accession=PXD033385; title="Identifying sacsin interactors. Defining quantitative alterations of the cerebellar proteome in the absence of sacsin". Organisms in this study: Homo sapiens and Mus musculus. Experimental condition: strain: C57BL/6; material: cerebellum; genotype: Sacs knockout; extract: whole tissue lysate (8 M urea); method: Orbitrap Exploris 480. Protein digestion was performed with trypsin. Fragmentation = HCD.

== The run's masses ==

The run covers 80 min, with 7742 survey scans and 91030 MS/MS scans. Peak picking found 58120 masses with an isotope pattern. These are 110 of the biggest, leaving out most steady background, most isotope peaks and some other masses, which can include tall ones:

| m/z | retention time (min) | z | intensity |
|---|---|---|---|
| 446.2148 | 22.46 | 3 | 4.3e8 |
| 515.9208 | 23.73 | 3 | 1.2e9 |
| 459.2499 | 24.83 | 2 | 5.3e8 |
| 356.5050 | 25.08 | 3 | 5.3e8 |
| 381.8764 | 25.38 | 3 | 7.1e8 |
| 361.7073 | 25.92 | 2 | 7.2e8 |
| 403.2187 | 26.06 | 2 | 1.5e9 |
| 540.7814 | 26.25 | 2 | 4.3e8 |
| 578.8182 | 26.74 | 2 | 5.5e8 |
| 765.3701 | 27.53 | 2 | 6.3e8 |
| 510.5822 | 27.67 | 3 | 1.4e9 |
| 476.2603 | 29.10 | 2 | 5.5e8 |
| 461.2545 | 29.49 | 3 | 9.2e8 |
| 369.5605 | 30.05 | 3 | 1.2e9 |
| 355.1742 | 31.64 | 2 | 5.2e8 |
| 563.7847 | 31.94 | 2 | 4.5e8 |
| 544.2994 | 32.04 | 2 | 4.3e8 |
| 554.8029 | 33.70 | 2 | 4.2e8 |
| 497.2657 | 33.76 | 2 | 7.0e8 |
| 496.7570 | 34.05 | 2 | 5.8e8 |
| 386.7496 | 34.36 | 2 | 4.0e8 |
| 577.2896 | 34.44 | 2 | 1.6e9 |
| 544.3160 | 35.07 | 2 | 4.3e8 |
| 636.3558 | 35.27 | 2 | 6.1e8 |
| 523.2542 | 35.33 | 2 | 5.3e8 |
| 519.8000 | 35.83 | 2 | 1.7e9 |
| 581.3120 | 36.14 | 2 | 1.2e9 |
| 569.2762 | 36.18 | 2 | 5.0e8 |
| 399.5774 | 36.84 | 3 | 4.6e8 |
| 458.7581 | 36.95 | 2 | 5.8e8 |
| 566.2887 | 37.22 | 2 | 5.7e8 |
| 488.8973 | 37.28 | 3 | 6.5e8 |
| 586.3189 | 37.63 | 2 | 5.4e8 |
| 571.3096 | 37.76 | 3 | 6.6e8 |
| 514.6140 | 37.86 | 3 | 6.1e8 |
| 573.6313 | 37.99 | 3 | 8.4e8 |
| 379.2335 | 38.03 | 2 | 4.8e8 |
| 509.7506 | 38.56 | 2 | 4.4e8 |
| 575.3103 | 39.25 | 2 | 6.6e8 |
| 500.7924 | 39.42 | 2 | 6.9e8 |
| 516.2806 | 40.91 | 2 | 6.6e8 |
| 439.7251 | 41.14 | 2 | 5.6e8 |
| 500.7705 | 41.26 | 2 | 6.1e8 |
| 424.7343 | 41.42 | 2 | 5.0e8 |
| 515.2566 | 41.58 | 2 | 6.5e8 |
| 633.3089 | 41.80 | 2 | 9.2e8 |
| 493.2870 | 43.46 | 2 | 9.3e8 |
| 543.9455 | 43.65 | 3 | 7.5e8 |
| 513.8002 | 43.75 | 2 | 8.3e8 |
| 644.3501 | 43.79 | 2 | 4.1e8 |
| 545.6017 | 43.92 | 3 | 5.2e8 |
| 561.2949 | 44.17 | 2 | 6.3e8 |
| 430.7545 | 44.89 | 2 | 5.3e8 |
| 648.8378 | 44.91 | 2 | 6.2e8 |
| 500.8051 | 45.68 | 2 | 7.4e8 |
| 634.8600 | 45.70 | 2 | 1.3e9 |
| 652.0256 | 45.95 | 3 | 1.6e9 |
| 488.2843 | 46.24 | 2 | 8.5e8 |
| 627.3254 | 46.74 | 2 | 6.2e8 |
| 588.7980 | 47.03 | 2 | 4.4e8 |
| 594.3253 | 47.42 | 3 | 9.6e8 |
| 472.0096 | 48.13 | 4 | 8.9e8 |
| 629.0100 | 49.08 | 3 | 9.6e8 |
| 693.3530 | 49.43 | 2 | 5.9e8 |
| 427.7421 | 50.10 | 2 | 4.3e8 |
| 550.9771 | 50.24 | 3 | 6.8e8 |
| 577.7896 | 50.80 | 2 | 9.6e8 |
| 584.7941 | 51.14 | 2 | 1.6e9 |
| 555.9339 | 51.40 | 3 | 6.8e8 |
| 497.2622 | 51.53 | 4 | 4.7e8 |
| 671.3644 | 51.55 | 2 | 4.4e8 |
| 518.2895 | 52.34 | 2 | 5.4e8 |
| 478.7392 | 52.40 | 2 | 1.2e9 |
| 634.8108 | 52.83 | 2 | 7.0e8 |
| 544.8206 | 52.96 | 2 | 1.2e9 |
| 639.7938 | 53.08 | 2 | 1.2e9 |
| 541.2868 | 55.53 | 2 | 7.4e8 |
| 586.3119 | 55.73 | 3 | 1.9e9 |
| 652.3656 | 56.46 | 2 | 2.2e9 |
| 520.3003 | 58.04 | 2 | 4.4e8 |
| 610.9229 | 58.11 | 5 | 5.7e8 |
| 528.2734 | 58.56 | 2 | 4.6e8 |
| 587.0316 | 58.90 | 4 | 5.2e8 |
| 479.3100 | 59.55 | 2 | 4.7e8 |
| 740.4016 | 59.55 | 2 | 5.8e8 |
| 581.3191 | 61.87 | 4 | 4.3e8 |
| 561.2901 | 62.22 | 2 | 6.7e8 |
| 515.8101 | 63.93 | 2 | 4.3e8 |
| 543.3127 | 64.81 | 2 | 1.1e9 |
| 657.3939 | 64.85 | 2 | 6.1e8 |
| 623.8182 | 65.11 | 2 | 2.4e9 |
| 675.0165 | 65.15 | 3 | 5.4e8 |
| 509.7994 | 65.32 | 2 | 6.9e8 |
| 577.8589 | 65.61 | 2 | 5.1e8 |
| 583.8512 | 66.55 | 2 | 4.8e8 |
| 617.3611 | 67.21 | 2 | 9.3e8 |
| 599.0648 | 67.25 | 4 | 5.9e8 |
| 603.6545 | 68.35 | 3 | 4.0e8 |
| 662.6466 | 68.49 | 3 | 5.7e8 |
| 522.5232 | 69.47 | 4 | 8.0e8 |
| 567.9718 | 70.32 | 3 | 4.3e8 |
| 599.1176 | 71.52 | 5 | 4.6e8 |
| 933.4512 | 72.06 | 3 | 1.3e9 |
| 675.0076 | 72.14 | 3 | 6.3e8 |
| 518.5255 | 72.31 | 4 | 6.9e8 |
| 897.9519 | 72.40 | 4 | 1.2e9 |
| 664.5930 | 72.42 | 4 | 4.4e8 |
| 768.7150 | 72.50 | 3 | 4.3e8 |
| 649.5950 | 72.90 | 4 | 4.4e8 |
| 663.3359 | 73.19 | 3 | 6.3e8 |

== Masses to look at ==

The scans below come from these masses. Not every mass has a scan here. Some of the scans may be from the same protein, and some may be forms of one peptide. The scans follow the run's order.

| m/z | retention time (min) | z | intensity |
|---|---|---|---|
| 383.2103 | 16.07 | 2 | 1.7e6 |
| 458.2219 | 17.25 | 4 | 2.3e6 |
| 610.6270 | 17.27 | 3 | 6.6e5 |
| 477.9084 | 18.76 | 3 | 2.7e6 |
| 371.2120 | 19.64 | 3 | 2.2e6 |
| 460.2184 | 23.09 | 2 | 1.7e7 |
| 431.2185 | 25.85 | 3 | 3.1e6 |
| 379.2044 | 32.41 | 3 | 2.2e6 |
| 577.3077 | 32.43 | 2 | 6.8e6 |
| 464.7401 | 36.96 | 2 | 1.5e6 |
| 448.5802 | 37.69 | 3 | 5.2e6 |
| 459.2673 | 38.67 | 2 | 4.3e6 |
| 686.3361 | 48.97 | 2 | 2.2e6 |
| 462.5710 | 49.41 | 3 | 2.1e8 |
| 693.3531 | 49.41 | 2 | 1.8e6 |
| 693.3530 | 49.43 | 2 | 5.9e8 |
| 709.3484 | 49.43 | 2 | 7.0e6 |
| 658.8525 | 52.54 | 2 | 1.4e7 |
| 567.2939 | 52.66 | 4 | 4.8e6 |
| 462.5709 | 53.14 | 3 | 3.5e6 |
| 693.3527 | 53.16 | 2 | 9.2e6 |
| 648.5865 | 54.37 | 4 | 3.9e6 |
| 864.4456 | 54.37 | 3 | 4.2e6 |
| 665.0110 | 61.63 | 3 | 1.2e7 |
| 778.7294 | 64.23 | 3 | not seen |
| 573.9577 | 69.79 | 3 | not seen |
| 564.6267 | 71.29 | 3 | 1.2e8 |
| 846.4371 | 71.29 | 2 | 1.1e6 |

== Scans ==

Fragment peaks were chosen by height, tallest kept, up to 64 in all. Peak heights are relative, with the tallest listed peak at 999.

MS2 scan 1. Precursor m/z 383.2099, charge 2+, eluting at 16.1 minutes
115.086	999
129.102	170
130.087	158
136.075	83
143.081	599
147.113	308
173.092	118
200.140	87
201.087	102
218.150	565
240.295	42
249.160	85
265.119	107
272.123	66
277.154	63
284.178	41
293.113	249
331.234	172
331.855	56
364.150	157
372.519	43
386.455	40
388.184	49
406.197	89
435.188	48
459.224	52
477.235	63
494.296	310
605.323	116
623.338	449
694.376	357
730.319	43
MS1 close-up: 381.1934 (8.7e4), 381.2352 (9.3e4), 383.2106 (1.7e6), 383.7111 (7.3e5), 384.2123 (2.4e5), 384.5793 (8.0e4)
Hits:
- AAEYIAK (prob. 0.99)
Ion assignments:
  115.09 a2
  129.10 y1-H2O
  130.09 y1-NH3
  136.08 Imm-Y
  143.08 b2
  147.11 y1
  173.09 internal-AE-CO
  200.14 y2-H2O
  201.09 internal-AE
  218.15 y2
  249.16 internal-YI-CO
  265.12 internal-EY-CO
  272.12 b3
  277.15 internal-YI
  293.11 internal-EY
  331.23 y3
  364.15 internal-AEY
  388.18 internal-EYI-H2O
  406.20 internal-EYI
  435.19 b4
  477.24 internal-AEYI
  494.30 y4
  605.32 y5-H2O
  623.34 y5
  694.38 y6

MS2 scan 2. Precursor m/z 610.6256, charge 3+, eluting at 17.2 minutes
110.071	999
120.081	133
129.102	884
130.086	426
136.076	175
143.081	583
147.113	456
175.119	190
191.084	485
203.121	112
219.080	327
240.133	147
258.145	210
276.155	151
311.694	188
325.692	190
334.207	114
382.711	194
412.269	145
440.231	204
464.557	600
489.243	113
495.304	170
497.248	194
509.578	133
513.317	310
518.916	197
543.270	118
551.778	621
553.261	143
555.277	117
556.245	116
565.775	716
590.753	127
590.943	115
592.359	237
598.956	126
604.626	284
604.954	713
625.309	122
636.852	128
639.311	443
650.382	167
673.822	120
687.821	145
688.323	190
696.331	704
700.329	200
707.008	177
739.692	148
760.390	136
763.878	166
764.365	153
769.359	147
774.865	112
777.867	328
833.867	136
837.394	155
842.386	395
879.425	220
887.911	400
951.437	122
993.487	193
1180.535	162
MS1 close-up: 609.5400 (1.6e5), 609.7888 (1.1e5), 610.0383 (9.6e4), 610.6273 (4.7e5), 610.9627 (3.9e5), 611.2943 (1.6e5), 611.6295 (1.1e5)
Hits:
- RAALTHNDNHFNYEK (prob. 0.99)
Ion assignments:
  110.07 Imm-H
  120.08 Imm-F
  129.10 y1-H2O
  130.09 y1-NH3
  136.08 Imm-Y
  143.08 internal-AA
  147.11 y1
  258.15 y2-H2O
  276.16 y2
  325.69 b6++
  382.71 b7++
  412.27 b4
  440.23 b8++
  495.30 b5-H2O
  497.25 b9++
  513.32 b5
  553.26 y4
  565.78 b10++
  590.75 y9++
  604.63 precursor-H2O+++
  604.95 precursor-NH3+++
  639.31 b11++
  650.38 b6
  687.82 b12-NH3++
  688.32 b12-NH3++ isotope
  696.33 b12++
  700.33 y5
  769.36 b13-NH3++
  777.87 b13++
  833.87 b14-NH3++
  837.39 y6
  842.39 b14++
  951.44 y7
  993.49 b9

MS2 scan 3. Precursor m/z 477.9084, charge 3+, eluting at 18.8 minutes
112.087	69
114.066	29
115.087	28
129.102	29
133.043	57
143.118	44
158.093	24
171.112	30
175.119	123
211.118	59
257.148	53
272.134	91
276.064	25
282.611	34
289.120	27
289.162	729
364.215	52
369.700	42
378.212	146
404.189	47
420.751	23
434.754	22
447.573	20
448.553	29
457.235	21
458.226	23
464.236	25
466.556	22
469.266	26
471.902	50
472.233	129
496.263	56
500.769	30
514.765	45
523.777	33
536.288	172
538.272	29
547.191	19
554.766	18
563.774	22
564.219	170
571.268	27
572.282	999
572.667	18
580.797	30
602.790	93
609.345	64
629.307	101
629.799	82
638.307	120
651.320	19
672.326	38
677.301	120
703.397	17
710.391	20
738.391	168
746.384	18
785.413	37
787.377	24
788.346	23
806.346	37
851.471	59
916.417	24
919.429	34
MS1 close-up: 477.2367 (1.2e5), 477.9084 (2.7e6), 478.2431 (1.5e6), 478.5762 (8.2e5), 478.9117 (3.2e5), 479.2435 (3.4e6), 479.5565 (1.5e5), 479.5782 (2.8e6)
Hits:
- ARERLELC(cam)DNR (prob. 0.99)
Ion assignments:
  112.09 Imm-R-NH3
  133.04 Imm-C(cam)
  158.09 y1-NH3
  175.12 y1
  211.12 b2-NH3
  257.15 b4++
  272.13 y2-NH3
  276.06 internal-C(cam)D
  282.61 y4++
  289.16 y2
  369.70 b6-NH3++
  378.21 b6++
  404.19 y3
  434.75 b7++
  471.90 precursor-H2O+++
  472.23 precursor-NH3+++
  496.26 b4-NH3
  514.77 b8++
  538.27 y8++
  547.19 y4-NH3
  563.77 b9-NH3++
  564.22 y4
  572.28 b9++
  602.79 y9++
  609.35 b5-NH3
  629.31 b10++
  672.33 y10-NH3++
  677.30 y5
  738.39 b6-NH3
  806.35 y6
  851.47 b7-NH3
  919.43 y7

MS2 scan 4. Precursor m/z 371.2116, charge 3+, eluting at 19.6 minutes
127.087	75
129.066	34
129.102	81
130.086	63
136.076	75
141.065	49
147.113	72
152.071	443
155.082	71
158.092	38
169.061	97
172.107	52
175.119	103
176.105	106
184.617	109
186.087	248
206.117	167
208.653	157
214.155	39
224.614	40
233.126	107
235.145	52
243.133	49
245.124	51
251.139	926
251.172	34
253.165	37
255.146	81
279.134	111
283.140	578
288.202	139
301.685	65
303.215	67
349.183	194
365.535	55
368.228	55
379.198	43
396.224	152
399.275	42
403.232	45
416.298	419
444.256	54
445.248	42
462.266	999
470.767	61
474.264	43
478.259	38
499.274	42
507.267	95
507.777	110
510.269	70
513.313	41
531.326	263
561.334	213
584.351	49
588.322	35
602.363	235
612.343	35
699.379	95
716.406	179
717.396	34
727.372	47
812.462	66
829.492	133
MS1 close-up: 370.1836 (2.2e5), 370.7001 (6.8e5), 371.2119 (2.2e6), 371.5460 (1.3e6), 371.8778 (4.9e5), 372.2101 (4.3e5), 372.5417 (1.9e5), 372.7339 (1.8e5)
Hits:
- PGQLNADLRK (prob. 0.99)
Ion assignments:
  127.09 a2
  129.10 y1-H2O
  130.09 y1-NH3
  147.11 y1
  155.08 b2
  208.65 y3++
  255.15 a3
  283.14 b3
  301.69 y5++
  303.22 y2
  365.54 precursor-NH3+++
  368.23 a4
  379.20 b4-NH3
  396.22 b4
  399.28 y3-NH3
  416.30 y3
  470.77 y8-NH3++
  499.27 y9-NH3++
  510.27 b5
  513.31 y4-H2O
  531.33 y4
  584.35 y5-H2O
  602.36 y5
  699.38 y6-NH3
  716.41 y6
  812.46 y7-NH3
  829.49 y7

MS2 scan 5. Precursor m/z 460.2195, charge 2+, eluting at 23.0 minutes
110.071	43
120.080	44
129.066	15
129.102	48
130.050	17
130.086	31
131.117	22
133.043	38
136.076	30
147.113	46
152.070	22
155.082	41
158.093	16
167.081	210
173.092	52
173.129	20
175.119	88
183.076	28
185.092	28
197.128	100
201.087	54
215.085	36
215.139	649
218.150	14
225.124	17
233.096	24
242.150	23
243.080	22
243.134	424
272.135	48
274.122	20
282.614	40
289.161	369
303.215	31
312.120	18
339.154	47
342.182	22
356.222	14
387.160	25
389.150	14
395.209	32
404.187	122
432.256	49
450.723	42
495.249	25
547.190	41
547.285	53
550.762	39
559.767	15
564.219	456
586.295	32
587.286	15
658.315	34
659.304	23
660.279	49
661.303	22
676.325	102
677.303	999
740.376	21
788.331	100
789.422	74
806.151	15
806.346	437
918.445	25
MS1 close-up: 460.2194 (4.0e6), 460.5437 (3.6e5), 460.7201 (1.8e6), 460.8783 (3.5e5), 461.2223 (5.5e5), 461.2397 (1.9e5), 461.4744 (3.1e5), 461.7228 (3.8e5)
Against scan 3, the neutral mass is about 512.28 Da lighter. The peaks in common include scan 3's y1, y2, y3, y4, y4++, y5 and y6.
Hits:
- LELC(cam)DNR (prob. 0.99)
Ion assignments:
  133.04 Imm-C(cam)
  158.09 y1-NH3
  175.12 y1
  215.14 a2
  225.12 b2-H2O
  243.13 b2
  272.14 y2-NH3
  274.12 internal-LC(cam)
  282.61 y4++
  289.16 y2
  339.15 y5++
  356.22 b3
  387.16 y3-NH3
  389.15 internal-LC(cam)D
  404.19 y3
  547.19 y4-NH3
  564.22 y4
  660.28 y5-NH3
  677.30 y5
  788.33 y6-H2O
  806.35 y6

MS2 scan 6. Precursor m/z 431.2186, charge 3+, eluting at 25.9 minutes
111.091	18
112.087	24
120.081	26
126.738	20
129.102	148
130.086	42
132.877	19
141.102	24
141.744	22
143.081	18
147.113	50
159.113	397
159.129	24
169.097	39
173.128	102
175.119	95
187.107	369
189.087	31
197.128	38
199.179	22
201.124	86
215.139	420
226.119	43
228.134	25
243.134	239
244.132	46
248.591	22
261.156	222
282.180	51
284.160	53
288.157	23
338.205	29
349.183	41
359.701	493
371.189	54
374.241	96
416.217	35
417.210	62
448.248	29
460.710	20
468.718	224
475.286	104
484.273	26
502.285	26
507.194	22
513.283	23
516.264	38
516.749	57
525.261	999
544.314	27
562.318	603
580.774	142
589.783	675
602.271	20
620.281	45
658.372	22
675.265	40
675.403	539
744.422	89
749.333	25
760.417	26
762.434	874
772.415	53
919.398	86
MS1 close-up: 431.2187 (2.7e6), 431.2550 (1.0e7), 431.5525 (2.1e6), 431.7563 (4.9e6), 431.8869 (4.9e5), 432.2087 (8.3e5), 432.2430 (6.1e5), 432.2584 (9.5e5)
Compared with scan 5, this peptide measures about 372.21 Da heavier. Shared peaks include that scan's b2 and y1. Moved by the same mass, divided by the ion's charge: that scan's y4++ to 468.72 (y8++ here), y5++ to 525.26 (y9++ here).
Hits:
- LELCDNRVSSR (prob. 0.99)
Ion assignments:
  112.09 Imm-R-NH3
  159.11 internal-VS-CO
  169.10 internal-VS-H2O
  175.12 y1
  187.11 internal-VS
  215.14 a2
  243.13 b2
  338.21 b3-H2O
  349.18 y3
  359.70 y6++
  417.21 y7++
  448.25 y4
  468.72 y8++
  516.75 y9-NH3++
  525.26 y9++
  580.77 y10-H2O++
  589.78 y10++
  919.40 y8-NH3

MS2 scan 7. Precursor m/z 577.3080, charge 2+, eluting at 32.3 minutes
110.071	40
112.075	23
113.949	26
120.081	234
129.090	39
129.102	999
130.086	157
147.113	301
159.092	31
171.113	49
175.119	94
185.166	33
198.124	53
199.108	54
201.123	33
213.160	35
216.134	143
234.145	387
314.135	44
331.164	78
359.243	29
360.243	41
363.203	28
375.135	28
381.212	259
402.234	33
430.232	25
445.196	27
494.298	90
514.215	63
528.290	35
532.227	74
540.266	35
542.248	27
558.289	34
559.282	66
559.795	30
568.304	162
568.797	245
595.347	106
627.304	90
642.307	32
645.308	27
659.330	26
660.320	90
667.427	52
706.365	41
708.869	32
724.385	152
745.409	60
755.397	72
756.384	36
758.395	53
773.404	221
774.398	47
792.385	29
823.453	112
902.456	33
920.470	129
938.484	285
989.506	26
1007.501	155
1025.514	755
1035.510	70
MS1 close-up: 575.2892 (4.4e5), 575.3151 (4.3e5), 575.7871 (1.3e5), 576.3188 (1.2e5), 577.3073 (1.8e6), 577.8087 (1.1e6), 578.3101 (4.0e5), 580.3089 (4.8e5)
Hits:
- KSDVETIFSK (prob. 0.99)
Ion assignments:
  120.08 Imm-F
  129.10 y1-H2O
  130.09 y1-NH3
  147.11 y1
  198.12 b2-H2O
  199.11 b2-NH3
  216.13 b2
  234.15 y2
  314.14 b3-NH3
  331.16 b3
  363.20 y3-H2O
  381.21 y3
  402.23 a4
  430.23 b4
  445.20 internal-DVET
  494.30 y4
  542.25 b5-NH3
  568.30 precursor-H2O++
  568.80 precursor-NH3++
  595.35 y5
  642.31 b6-H2O
  660.32 b6
  724.39 y6
  745.41 a7
  755.40 b7-H2O
  756.38 b7-NH3
  773.40 b7
  823.45 y7
  902.46 b8-H2O
  920.47 b8
  938.48 y8
  989.51 b9-H2O
  1007.50 b9
  1025.51 y9

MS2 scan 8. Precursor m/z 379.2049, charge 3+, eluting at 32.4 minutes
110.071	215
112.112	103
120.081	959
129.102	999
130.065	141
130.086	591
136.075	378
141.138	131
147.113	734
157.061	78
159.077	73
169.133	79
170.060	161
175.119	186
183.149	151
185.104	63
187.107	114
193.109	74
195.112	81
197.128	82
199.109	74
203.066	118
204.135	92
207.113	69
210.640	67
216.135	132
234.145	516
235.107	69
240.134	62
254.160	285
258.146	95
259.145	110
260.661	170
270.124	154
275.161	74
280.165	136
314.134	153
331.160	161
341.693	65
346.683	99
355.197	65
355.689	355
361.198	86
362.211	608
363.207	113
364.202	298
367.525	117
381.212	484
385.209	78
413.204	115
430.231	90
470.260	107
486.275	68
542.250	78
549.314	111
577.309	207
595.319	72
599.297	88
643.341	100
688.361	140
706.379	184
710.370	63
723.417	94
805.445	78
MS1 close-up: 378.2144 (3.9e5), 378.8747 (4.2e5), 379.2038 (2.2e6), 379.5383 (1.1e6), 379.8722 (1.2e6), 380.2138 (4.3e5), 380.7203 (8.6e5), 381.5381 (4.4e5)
Against scan 7, the neutral mass is about 18.01 Da lighter. Recurring here: that scan's b2, b3, b4, y1, y2 and y3. Shifted by that mass: scan 7's y6 to 706.38, y7 to 805.45.
Hits:
- KSDVET(-h2o)IFSK (prob. 0.70)
- KSDVE(-h2o)TIFSK (prob. 0.15)
Ion assignments for the leading candidate:
  120.08 Imm-F
  129.10 y1-H2O
  130.09 y1-NH3
  147.11 y1
  199.11 b2-NH3
  216.14 b2
  234.15 y2
  280.17 y5-H2O++
  314.13 b3-NH3
  331.16 b3
  363.21 y3-H2O
  381.21 y3
  413.20 b4-NH3
  430.23 b4
  542.25 b5-NH3
  688.36 y6-H2O
  706.38 y6
  805.45 y7

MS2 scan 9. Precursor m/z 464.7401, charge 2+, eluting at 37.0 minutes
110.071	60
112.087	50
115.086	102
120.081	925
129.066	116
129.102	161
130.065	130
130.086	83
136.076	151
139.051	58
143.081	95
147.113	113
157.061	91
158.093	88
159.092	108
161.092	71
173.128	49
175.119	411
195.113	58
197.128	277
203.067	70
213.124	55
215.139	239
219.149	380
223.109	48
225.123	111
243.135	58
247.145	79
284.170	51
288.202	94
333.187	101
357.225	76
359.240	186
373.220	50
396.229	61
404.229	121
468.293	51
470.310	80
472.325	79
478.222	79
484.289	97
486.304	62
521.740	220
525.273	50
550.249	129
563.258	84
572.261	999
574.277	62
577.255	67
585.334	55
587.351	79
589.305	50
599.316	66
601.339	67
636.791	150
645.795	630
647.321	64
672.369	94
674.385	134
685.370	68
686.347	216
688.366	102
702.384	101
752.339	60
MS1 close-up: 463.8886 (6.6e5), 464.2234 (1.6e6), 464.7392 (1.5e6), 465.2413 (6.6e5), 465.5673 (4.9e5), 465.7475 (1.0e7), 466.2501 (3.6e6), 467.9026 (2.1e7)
Hits:
- ELSDLHSK (prob. 0.90)
Ion assignments:
  110.07 Imm-H
  129.10 y1-H2O
  130.09 y1-NH3
  147.11 y1
  215.14 a2
  225.12 b2-H2O
  243.14 b2
  484.29 y4
  599.32 y5
  686.35 y6

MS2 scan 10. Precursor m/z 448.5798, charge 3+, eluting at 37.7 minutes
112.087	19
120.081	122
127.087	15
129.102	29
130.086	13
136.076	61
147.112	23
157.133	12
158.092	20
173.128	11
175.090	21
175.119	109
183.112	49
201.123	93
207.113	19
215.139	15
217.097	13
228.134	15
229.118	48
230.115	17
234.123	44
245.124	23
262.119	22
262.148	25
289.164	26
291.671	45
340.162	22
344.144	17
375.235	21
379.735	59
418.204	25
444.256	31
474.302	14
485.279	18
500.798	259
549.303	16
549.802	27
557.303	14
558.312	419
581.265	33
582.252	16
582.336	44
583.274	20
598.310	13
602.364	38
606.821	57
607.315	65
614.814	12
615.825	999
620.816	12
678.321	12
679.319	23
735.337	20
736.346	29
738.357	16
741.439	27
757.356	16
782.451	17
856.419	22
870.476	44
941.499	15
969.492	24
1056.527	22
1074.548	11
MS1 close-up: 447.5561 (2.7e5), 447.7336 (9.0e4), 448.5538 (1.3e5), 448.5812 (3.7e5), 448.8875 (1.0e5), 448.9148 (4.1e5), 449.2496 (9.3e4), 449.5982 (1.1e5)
Hits:
- IDDLERQVLSR (prob. 0.99)
Ion assignments:
  112.09 Imm-R-NH3
  158.09 y1-NH3
  175.12 y1
  201.12 a2
  228.13 internal-QV
  229.12 b2
  245.12 y2-NH3
  262.15 y2
  344.14 b3
  375.24 y3
  379.74 y6++
  444.26 y7++
  474.30 y4
  500.80 y8++
  549.30 y9-H2O++
  549.80 y9-NH3++
  558.31 y9++
  602.36 y5
  606.82 y10-H2O++
  607.32 y10-NH3++
  615.83 y10++
  741.44 y6-NH3
  870.48 y7-NH3
  941.50 a8
  969.49 b8

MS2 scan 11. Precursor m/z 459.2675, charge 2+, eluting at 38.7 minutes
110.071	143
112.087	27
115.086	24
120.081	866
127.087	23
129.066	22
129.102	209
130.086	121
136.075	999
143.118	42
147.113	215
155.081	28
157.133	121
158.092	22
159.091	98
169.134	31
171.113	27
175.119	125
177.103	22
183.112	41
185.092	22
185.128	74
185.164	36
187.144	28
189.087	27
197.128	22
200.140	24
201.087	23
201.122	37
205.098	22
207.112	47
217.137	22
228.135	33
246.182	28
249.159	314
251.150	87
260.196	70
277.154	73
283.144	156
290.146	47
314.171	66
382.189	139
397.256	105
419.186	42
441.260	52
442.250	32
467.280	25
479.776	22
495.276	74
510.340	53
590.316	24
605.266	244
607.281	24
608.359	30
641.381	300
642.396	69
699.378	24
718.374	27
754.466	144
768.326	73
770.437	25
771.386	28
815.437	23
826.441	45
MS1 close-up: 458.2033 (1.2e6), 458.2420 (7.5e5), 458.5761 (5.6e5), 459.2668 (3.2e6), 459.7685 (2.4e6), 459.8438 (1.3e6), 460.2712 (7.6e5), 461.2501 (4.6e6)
Hits:
- YLMIHLK (prob. 0.99)
Ion assignments:
  110.07 Imm-H
  129.10 y1-H2O
  130.09 y1-NH3
  136.08 Imm-Y
  147.11 y1
  249.16 a2
  251.15 internal-IH
  260.20 y2
  277.15 b2
  382.19 internal-MIH
  397.26 y3
  495.28 internal-LMIH
  510.34 y4
  641.38 y5
  754.47 y6

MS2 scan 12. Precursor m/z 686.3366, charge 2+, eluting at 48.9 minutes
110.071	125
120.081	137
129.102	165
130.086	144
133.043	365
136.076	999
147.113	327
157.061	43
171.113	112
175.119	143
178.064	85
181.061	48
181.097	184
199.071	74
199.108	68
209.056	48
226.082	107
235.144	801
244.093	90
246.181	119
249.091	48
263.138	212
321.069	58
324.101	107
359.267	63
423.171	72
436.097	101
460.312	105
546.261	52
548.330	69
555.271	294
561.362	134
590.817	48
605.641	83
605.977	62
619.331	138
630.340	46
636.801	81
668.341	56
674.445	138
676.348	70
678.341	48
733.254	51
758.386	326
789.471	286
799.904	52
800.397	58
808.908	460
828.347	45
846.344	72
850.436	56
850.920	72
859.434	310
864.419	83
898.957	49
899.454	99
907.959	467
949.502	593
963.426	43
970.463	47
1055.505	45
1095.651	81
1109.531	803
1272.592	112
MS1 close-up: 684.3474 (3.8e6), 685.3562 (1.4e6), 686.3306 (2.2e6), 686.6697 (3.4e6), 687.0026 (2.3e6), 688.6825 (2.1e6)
Hits:
- VYC(cam)C(cam)DLTTLVK (prob. 0.99)
Ion assignments:
  129.10 y1-H2O
  130.09 y1-NH3
  133.04 Imm-C(cam)
  136.08 Imm-Y
  147.11 y1
  235.14 a2
  246.18 y2
  263.14 b2
  321.07 internal-C(cam)C(cam)
  324.10 internal-YC(cam)
  359.27 y3
  423.17 b3
  436.10 internal-C(cam)C(cam)D
  460.31 y4
  546.26 y9-H2O++
  555.27 y9++
  561.36 y5
  636.80 y10++
  674.45 y6
  789.47 y7
  949.50 y8
  1109.53 y9
  1272.59 y10

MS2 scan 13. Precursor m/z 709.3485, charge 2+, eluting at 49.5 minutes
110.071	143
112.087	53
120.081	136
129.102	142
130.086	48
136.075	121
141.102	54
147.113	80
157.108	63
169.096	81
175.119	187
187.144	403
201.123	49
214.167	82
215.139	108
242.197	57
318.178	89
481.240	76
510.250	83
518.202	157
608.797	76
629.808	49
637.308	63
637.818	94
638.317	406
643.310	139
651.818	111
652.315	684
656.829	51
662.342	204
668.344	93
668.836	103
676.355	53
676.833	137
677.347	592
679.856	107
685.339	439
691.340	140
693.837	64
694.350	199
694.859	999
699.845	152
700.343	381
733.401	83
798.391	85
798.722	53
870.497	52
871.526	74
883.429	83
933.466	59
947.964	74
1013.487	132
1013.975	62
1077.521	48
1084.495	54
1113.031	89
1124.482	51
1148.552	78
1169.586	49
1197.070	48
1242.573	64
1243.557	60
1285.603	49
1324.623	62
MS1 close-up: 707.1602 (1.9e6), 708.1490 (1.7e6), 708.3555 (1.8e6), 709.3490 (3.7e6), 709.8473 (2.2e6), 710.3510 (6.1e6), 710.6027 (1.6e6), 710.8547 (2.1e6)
Hits: no reliable match

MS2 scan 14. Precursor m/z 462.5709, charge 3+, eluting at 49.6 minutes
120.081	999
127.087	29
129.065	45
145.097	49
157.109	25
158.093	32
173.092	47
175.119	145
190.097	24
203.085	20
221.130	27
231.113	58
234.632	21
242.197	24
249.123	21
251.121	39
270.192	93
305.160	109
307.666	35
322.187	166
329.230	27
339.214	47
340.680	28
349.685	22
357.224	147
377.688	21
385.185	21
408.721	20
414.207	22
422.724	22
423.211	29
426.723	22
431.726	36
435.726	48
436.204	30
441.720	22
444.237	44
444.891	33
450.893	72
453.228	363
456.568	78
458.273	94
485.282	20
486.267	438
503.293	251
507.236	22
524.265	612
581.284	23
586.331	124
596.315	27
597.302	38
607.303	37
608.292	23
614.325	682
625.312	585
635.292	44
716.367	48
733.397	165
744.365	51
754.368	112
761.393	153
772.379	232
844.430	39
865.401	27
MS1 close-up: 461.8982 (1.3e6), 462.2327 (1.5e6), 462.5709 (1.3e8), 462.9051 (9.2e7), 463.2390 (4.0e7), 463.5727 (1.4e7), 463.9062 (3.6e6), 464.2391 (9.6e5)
Hits:
- RISEQFTAMFR (prob. 0.99)
Ion assignments:
  120.08 Imm-F
  127.09 b2-NH3++
  145.10 internal-TA-CO
  157.11 y1-H2O
  158.09 y1-NH3
  173.09 internal-TA
  175.12 y1
  203.09 internal-AM
  221.13 internal-FT-CO
  231.11 internal-FT-H2O
  234.63 b4-H2O++
  242.20 a2
  249.12 internal-FT
  270.19 b2
  305.16 y2-NH3
  307.67 b5++
  322.19 y2
  329.23 a3
  339.21 b3-H2O
  357.22 b3
  377.69 y6-H2O++
  423.21 b7-NH3++
  431.73 b7++
  436.20 y3-NH3
  441.72 y7-H2O++
  453.23 y3
  456.57 precursor-H2O+++
  458.27 a4
  486.27 b4
  507.24 y4-NH3
  524.27 y4
  586.33 a5
  596.32 b5-H2O
  597.30 b5-NH3
  607.30 y5-H2O
  614.33 b5
  625.31 y5
  733.40 a6
  744.37 b6-NH3
  754.37 y6-H2O
  761.39 b6
  772.38 y6
  844.43 b7-H2O

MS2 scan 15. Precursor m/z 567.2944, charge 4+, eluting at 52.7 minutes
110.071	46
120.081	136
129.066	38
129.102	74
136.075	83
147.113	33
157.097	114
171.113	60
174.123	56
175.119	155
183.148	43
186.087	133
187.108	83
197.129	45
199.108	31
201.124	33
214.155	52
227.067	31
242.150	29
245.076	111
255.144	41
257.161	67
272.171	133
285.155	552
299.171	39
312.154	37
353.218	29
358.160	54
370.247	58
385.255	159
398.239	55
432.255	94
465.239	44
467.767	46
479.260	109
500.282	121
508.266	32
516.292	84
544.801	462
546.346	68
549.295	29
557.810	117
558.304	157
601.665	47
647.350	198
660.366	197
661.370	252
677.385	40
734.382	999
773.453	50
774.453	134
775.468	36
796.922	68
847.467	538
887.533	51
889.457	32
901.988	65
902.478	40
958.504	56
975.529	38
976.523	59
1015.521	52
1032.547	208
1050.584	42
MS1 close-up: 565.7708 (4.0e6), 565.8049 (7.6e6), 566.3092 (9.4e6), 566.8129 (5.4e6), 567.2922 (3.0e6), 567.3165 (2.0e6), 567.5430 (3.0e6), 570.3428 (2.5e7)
Hits:
- M(ox)TTNPIYEHIGYATLLREK (prob. 0.90)
Ion assignments:
  110.07 Imm-H
  129.10 y1-H2O
  136.08 Imm-Y
  147.11 y1
  432.26 y3
  601.67 y15+++
  796.92 y13++
  901.99 y15++
  1050.58 y9

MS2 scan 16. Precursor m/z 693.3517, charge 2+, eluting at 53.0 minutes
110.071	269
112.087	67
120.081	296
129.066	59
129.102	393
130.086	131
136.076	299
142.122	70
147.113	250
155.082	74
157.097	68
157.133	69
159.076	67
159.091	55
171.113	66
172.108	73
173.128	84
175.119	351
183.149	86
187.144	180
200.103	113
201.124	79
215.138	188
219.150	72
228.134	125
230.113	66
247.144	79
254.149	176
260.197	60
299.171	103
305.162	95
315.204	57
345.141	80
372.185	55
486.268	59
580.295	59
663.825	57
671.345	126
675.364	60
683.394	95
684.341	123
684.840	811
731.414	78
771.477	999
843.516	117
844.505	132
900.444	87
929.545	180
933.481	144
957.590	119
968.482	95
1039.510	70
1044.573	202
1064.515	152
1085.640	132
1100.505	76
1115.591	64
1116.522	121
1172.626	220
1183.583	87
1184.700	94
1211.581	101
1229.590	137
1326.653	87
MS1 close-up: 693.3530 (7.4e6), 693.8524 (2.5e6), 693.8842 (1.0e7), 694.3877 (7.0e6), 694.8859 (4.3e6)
Hits:
- RISEQFTAMFR (prob. 0.99)
Ion assignments:
  112.09 Imm-R-NH3
  120.08 Imm-F
  175.12 y1
  305.16 y2-NH3
  345.14 internal-SEQ
  486.27 b4
  684.34 precursor-H2O++
  684.84 precursor-NH3++
  900.44 y7
  933.48 b8
  1064.52 b9
  1116.52 y9
  1211.58 b10
  1229.59 y10
Looks chimeric with: LTGADGTPPGFLLK, 2+, precursor 693.89. Ions: y1 147.11, b2 215.14, y2 260.20, y7 771.48, y9 929.55, y10 1044.57, y12 1172.63

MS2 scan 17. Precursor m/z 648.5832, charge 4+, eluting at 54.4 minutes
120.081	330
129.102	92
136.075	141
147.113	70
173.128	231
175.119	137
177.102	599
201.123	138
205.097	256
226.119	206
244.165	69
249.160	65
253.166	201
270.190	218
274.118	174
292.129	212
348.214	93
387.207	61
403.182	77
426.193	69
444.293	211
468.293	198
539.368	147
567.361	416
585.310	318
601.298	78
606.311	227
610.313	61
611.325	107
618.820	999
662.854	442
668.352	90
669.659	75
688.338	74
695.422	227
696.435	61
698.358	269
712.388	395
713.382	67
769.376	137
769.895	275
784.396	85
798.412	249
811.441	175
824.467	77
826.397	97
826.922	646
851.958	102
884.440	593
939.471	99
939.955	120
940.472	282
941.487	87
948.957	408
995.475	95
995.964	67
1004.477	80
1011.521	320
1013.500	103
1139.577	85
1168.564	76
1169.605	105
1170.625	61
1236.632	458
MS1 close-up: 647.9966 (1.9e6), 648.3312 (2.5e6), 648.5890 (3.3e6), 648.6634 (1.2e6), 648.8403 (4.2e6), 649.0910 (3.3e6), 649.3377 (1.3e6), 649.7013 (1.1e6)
Hits:
- IRPTVQEDGGDVIYRGFEDGIVR (prob. 0.99)
Ion assignments:
  120.08 Imm-F
  136.08 Imm-Y
  173.13 internal-TV-CO
  175.12 y1
  201.12 internal-TV
  253.17 b2-NH3
  270.19 b2
  348.21 b6++
  444.29 y4
  468.29 b4
  539.37 a5
  567.36 b5
  606.31 y10++
  662.85 y11++
  695.42 b6
  712.39 y12++
  769.90 y13++
  798.41 y14++
  824.47 b7
  826.92 y15++
  884.44 y16++
  939.96 y17-H2O++
  948.96 y17++
  1004.48 y18-NH3++
  1168.56 b11
Looks chimeric with: GFSLSDVPQAEISGEHLR, 3+, precursor 647.99. Ions: b2 205.10, b3 292.13, y5 611.33, y6 698.36, y7 811.44, y9 1011.52, y10 1139.58, y11 1236.63

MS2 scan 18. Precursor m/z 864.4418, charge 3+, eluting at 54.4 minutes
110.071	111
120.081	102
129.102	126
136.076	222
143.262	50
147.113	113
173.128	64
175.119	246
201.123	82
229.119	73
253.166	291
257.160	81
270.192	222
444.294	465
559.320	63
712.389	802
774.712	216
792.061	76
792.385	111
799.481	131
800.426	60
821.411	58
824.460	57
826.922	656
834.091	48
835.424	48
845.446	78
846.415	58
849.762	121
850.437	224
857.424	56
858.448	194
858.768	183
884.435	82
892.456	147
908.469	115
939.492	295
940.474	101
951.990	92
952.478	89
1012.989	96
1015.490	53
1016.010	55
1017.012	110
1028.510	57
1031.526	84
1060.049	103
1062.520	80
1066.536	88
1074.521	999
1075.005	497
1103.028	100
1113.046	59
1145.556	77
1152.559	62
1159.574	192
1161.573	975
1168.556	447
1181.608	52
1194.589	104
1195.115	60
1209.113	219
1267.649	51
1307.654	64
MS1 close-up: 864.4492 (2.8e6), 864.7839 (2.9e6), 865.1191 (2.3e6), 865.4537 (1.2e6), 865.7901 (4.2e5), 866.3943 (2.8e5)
The same neutral mass as scan 17, at another charge and at about the same time. Shared peaks include that scan's b2, b7, b11, y1, y4, y12++, y15++ and y16++.
Hits:
- IRPTVQEDGGDVIYRGFEDGIVR (prob. 0.99)
Ion assignments:
  120.08 Imm-F
  136.08 Imm-Y
  173.13 internal-TV-CO
  175.12 y1
  201.12 internal-TV
  253.17 b2-NH3
  257.16 y2-NH3
  270.19 b2
  444.29 y4
  559.32 y5
  712.39 y12++
  774.71 y21+++
  824.46 b7
  826.92 y15++
  835.42 y7
  850.44 b15++
  858.45 precursor-H2O+++
  858.77 precursor-NH3+++
  884.44 y16++
  892.46 y8
  939.49 b8
  952.48 b17++
  1012.99 y18++
  1017.01 b18++
  1031.53 y9-NH3
  1062.52 y19++
  1074.52 b19++
  1103.03 b20++
  1113.05 y20++
  1152.56 y21-H2O++
  1159.57 b21++
  1161.57 y21++
  1168.56 b11
  1194.59 y10-NH3
  1209.11 b22++

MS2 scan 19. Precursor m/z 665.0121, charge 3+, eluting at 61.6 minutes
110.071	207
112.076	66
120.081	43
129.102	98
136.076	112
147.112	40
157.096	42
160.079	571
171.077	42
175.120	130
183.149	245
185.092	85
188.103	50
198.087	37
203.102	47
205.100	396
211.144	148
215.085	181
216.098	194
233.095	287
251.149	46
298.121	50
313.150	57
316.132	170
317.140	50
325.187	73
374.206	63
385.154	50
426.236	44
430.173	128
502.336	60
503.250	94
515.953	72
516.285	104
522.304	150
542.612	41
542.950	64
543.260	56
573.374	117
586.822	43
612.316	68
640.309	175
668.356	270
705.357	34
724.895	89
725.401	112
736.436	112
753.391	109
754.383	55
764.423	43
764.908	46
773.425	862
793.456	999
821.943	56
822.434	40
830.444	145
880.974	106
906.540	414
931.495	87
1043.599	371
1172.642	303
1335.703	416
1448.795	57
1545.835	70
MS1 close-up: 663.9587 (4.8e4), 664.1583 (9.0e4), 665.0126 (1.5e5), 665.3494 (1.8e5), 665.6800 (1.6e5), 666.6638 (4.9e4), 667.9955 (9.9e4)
Hits:
- MTTNPIYEHIGYATLLR (prob. 0.99)
Ion assignments:
  110.07 Imm-H
  136.08 Imm-Y
  175.12 y1
  183.15 internal-PI-CO
  185.09 internal-TT-H2O
  188.10 internal-TN-CO
  198.09 internal-TN-H2O
  203.10 internal-TT
  205.10 a2
  211.14 internal-PI
  215.09 b2-H2O
  216.10 internal-TN
  233.10 b2
  251.15 internal-HI
  313.15 internal-TNP
  316.13 b3-H2O
  325.19 internal-NPI
  374.21 internal-PIY
  426.24 internal-TNPI
  430.17 b4-H2O
  502.34 y4
  503.25 internal-PIYE
  522.30 y9++
  543.26 internal-IYEH
  573.37 y5
  586.82 y10++
  640.31 b6-H2O
  668.36 y11++
  724.90 y12++
  725.40 y12++ isotope
  736.44 y6
  753.39 internal-PIYEHI
  764.42 y13-H2O++
  764.91 y13-NH3++
  773.43 y13++
  793.46 y7
  830.44 y14++
  880.97 y15++
  906.54 y8
  931.50 y16++
  1043.60 y9
  1172.64 y10
  1335.70 y11
  1448.80 y12
  1545.84 y13

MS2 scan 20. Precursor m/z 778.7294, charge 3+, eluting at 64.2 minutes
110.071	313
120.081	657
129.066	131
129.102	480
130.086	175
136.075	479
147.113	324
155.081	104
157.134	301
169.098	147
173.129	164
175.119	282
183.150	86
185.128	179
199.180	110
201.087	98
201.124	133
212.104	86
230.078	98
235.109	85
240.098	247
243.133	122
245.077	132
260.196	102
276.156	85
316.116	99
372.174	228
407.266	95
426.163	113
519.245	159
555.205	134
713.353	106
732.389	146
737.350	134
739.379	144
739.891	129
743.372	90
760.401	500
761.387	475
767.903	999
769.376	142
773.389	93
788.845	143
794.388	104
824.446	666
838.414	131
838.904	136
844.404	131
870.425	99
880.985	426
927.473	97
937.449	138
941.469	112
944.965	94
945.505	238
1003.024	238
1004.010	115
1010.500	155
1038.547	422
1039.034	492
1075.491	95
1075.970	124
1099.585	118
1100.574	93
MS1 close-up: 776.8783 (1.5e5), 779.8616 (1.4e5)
Hits:
- EQADELLGGVEGAYILRESQR selected as M+1 (prob. 0.90)
Ion assignments:
  136.08 Imm-Y
  175.12 y1
  240.10 b2-H2O
  316.12 internal-ADE
  426.16 b4-H2O
  519.25 y4
  555.21 b5-H2O
  767.90 y14++
  824.45 y15++
  880.99 y16++
  945.51 y17++
  1003.02 y18++
  1038.55 y19++

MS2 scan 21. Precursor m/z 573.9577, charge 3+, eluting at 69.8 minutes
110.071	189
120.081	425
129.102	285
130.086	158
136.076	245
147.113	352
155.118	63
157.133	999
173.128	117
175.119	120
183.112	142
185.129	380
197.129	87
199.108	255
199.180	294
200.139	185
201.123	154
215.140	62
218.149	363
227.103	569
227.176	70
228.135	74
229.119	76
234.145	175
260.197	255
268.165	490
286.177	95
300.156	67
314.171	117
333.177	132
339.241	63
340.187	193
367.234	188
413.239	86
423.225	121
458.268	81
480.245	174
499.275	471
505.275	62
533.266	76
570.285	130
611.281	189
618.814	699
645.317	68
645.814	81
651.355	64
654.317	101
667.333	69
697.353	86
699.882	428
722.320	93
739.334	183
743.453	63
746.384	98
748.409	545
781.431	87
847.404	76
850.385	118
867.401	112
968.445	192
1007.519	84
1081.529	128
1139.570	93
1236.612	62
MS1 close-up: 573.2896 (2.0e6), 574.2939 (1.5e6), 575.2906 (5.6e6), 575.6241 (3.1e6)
Hits:
- ALT(fo)VPELTQQMFDAK (prob. 0.55)
Ion assignments:
  120.08 Imm-F
  129.10 y1-H2O
  130.09 y1-NH3
  147.11 y1
  157.13 a2
  185.13 b2
  200.14 y2-H2O
  201.12 y2-NH3
  218.15 y2
  286.18 a3
  314.17 b3
  333.18 y3
  340.19 internal-PEL
  413.24 b4
  480.25 y4
  611.28 y5
  645.32 y11-H2O++
  645.81 y11-NH3++
  654.32 y11++
  697.35 internal-PELTQQ
  722.32 y6-NH3
  739.33 y6
  850.39 y7-NH3
  867.40 y7
  968.45 y8
  1081.53 y9

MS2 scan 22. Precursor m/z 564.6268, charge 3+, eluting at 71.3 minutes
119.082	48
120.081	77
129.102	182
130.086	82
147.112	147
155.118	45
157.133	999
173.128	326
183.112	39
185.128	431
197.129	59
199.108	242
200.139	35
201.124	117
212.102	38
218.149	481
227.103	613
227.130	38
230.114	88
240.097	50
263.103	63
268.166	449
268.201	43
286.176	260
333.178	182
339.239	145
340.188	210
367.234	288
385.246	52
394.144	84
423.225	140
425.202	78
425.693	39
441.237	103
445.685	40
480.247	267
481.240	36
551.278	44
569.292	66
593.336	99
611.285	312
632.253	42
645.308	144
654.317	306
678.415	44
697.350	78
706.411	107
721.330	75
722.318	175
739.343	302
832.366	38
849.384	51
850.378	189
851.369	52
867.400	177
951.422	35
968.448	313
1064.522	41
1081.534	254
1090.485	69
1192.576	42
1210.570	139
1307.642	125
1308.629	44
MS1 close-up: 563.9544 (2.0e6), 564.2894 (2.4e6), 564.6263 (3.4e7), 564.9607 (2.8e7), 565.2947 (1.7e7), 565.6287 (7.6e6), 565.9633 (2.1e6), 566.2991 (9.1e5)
Hits:
- ALTVPELTQQMFDAK (prob. 0.99)
Ion assignments:
  120.08 Imm-F
  129.10 y1-H2O
  130.09 y1-NH3
  147.11 y1
  157.13 a2
  185.13 b2
  197.13 internal-VP
  199.11 internal-PE-CO
  200.14 y2-H2O
  201.12 y2-NH3
  212.10 internal-TQ-H2O
  218.15 y2
  227.10 internal-PE
  230.11 internal-TQ
  263.10 internal-FD
  268.17 b3-H2O
  286.18 b3
  333.18 y3
  340.19 internal-PEL
  367.23 b4-H2O
  385.25 b4
  394.14 internal-MFD
  425.20 y7-H2O++
  425.69 y7-NH3++
  441.24 internal-PELT
  480.25 y4
  569.29 internal-PELTQ
  611.29 y5
  645.31 y11-H2O++
  654.32 y11++
  697.35 internal-PELTQQ
  706.41 b7-H2O
  721.33 y6-H2O
  722.32 y6-NH3
  739.34 y6
  849.38 y7-H2O
  850.38 y7-NH3
  867.40 y7
  951.42 y8-NH3
  968.45 y8
  1081.53 y9
  1210.57 y10

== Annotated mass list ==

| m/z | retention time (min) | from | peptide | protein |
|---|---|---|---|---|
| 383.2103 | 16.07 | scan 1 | AAEYIAK | Chn2 |
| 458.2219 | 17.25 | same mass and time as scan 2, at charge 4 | RAALTHNDNHFNYEK | Chn2 |
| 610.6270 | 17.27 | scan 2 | RAALTHNDNHFNYEK | Chn2 |
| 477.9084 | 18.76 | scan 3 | ARERLELC(cam)DNR | Uqcrh |
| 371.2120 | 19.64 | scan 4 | PGQLNADLRK | Tubb4b (or a close relative) |
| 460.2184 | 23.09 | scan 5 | LELC(cam)DNR | Uqcrh |
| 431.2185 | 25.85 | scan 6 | LELCDNRVSSR | Uqcrh |
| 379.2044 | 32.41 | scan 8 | KSDVET(-h2o)IFSK (site uncertain) | Raly |
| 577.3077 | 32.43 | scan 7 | KSDVETIFSK | Raly |
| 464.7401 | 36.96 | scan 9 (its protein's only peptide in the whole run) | ELSDLHSK | EVPL (rests on one peptide) |
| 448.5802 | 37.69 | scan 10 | IDDLERQVLSR | Nptx1 |
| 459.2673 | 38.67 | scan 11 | YLMIHLK | Chn2 |
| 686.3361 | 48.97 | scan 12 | VYC(cam)C(cam)DLTTLVK | Chn2 |
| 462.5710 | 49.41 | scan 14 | RISEQFTAMFR | Tubb4b (or a close relative) |
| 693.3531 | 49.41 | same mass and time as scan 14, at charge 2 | RISEQFTAMFR | Tubb4b (or a close relative) |
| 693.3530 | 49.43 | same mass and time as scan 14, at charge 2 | RISEQFTAMFR | Tubb4b (or a close relative) |
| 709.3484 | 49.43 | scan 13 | unassigned | - |
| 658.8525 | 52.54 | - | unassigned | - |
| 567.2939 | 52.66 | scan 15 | M(ox)TTNPIYEHIGYATLLREK | Chn2 |
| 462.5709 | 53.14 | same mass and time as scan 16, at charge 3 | RISEQFTAMFR | Tubb4b (or a close relative) |
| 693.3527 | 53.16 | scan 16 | RISEQFTAMFR | Tubb4b (or a close relative) |
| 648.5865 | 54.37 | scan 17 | IRPTVQEDGGDVIYRGFEDGIVR | Nfu1 |
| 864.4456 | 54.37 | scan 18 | IRPTVQEDGGDVIYRGFEDGIVR | Nfu1 |
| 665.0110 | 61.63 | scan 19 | MTTNPIYEHIGYATLLR | Chn2 |
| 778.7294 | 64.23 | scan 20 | EQADELLGGVEGAYILRESQR selected as M+1 | Chn2 |
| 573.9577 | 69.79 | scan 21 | ALT(fo)VPELTQQMFDAK (uncertain) | Tubb4b (or a close relative), if the peptide is right |
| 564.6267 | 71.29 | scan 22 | ALTVPELTQQMFDAK | Tubb4b (or a close relative) |
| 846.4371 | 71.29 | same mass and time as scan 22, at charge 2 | ALTVPELTQQMFDAK | Tubb4b (or a close relative) |

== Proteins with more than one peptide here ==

- Scans 1, 2, 11, 12, 15, 19 and 20: 7 peptides of Chimaerin (Chn2, Q3V2R3). These scans cover residues 67-87, 140-165, 199-213, 274-284 and 405-411 of its 468 residues.
- Scans 3, 5 and 6: 3 peptides of Cytochrome b-c1 complex subunit 6, mitochondrial (Uqcrh, P99028). These scans cover residues 44-58 of its 89 residues.
- Scans 4, 14, 16 and 22: 3 peptides of Tubulin beta-4B chain (Tubb4b, P68372). These scans cover residues 243-252, 283-297 and 380-390 of its 445 residues. Each could also come from a close relative. Scan 21 may belong here too.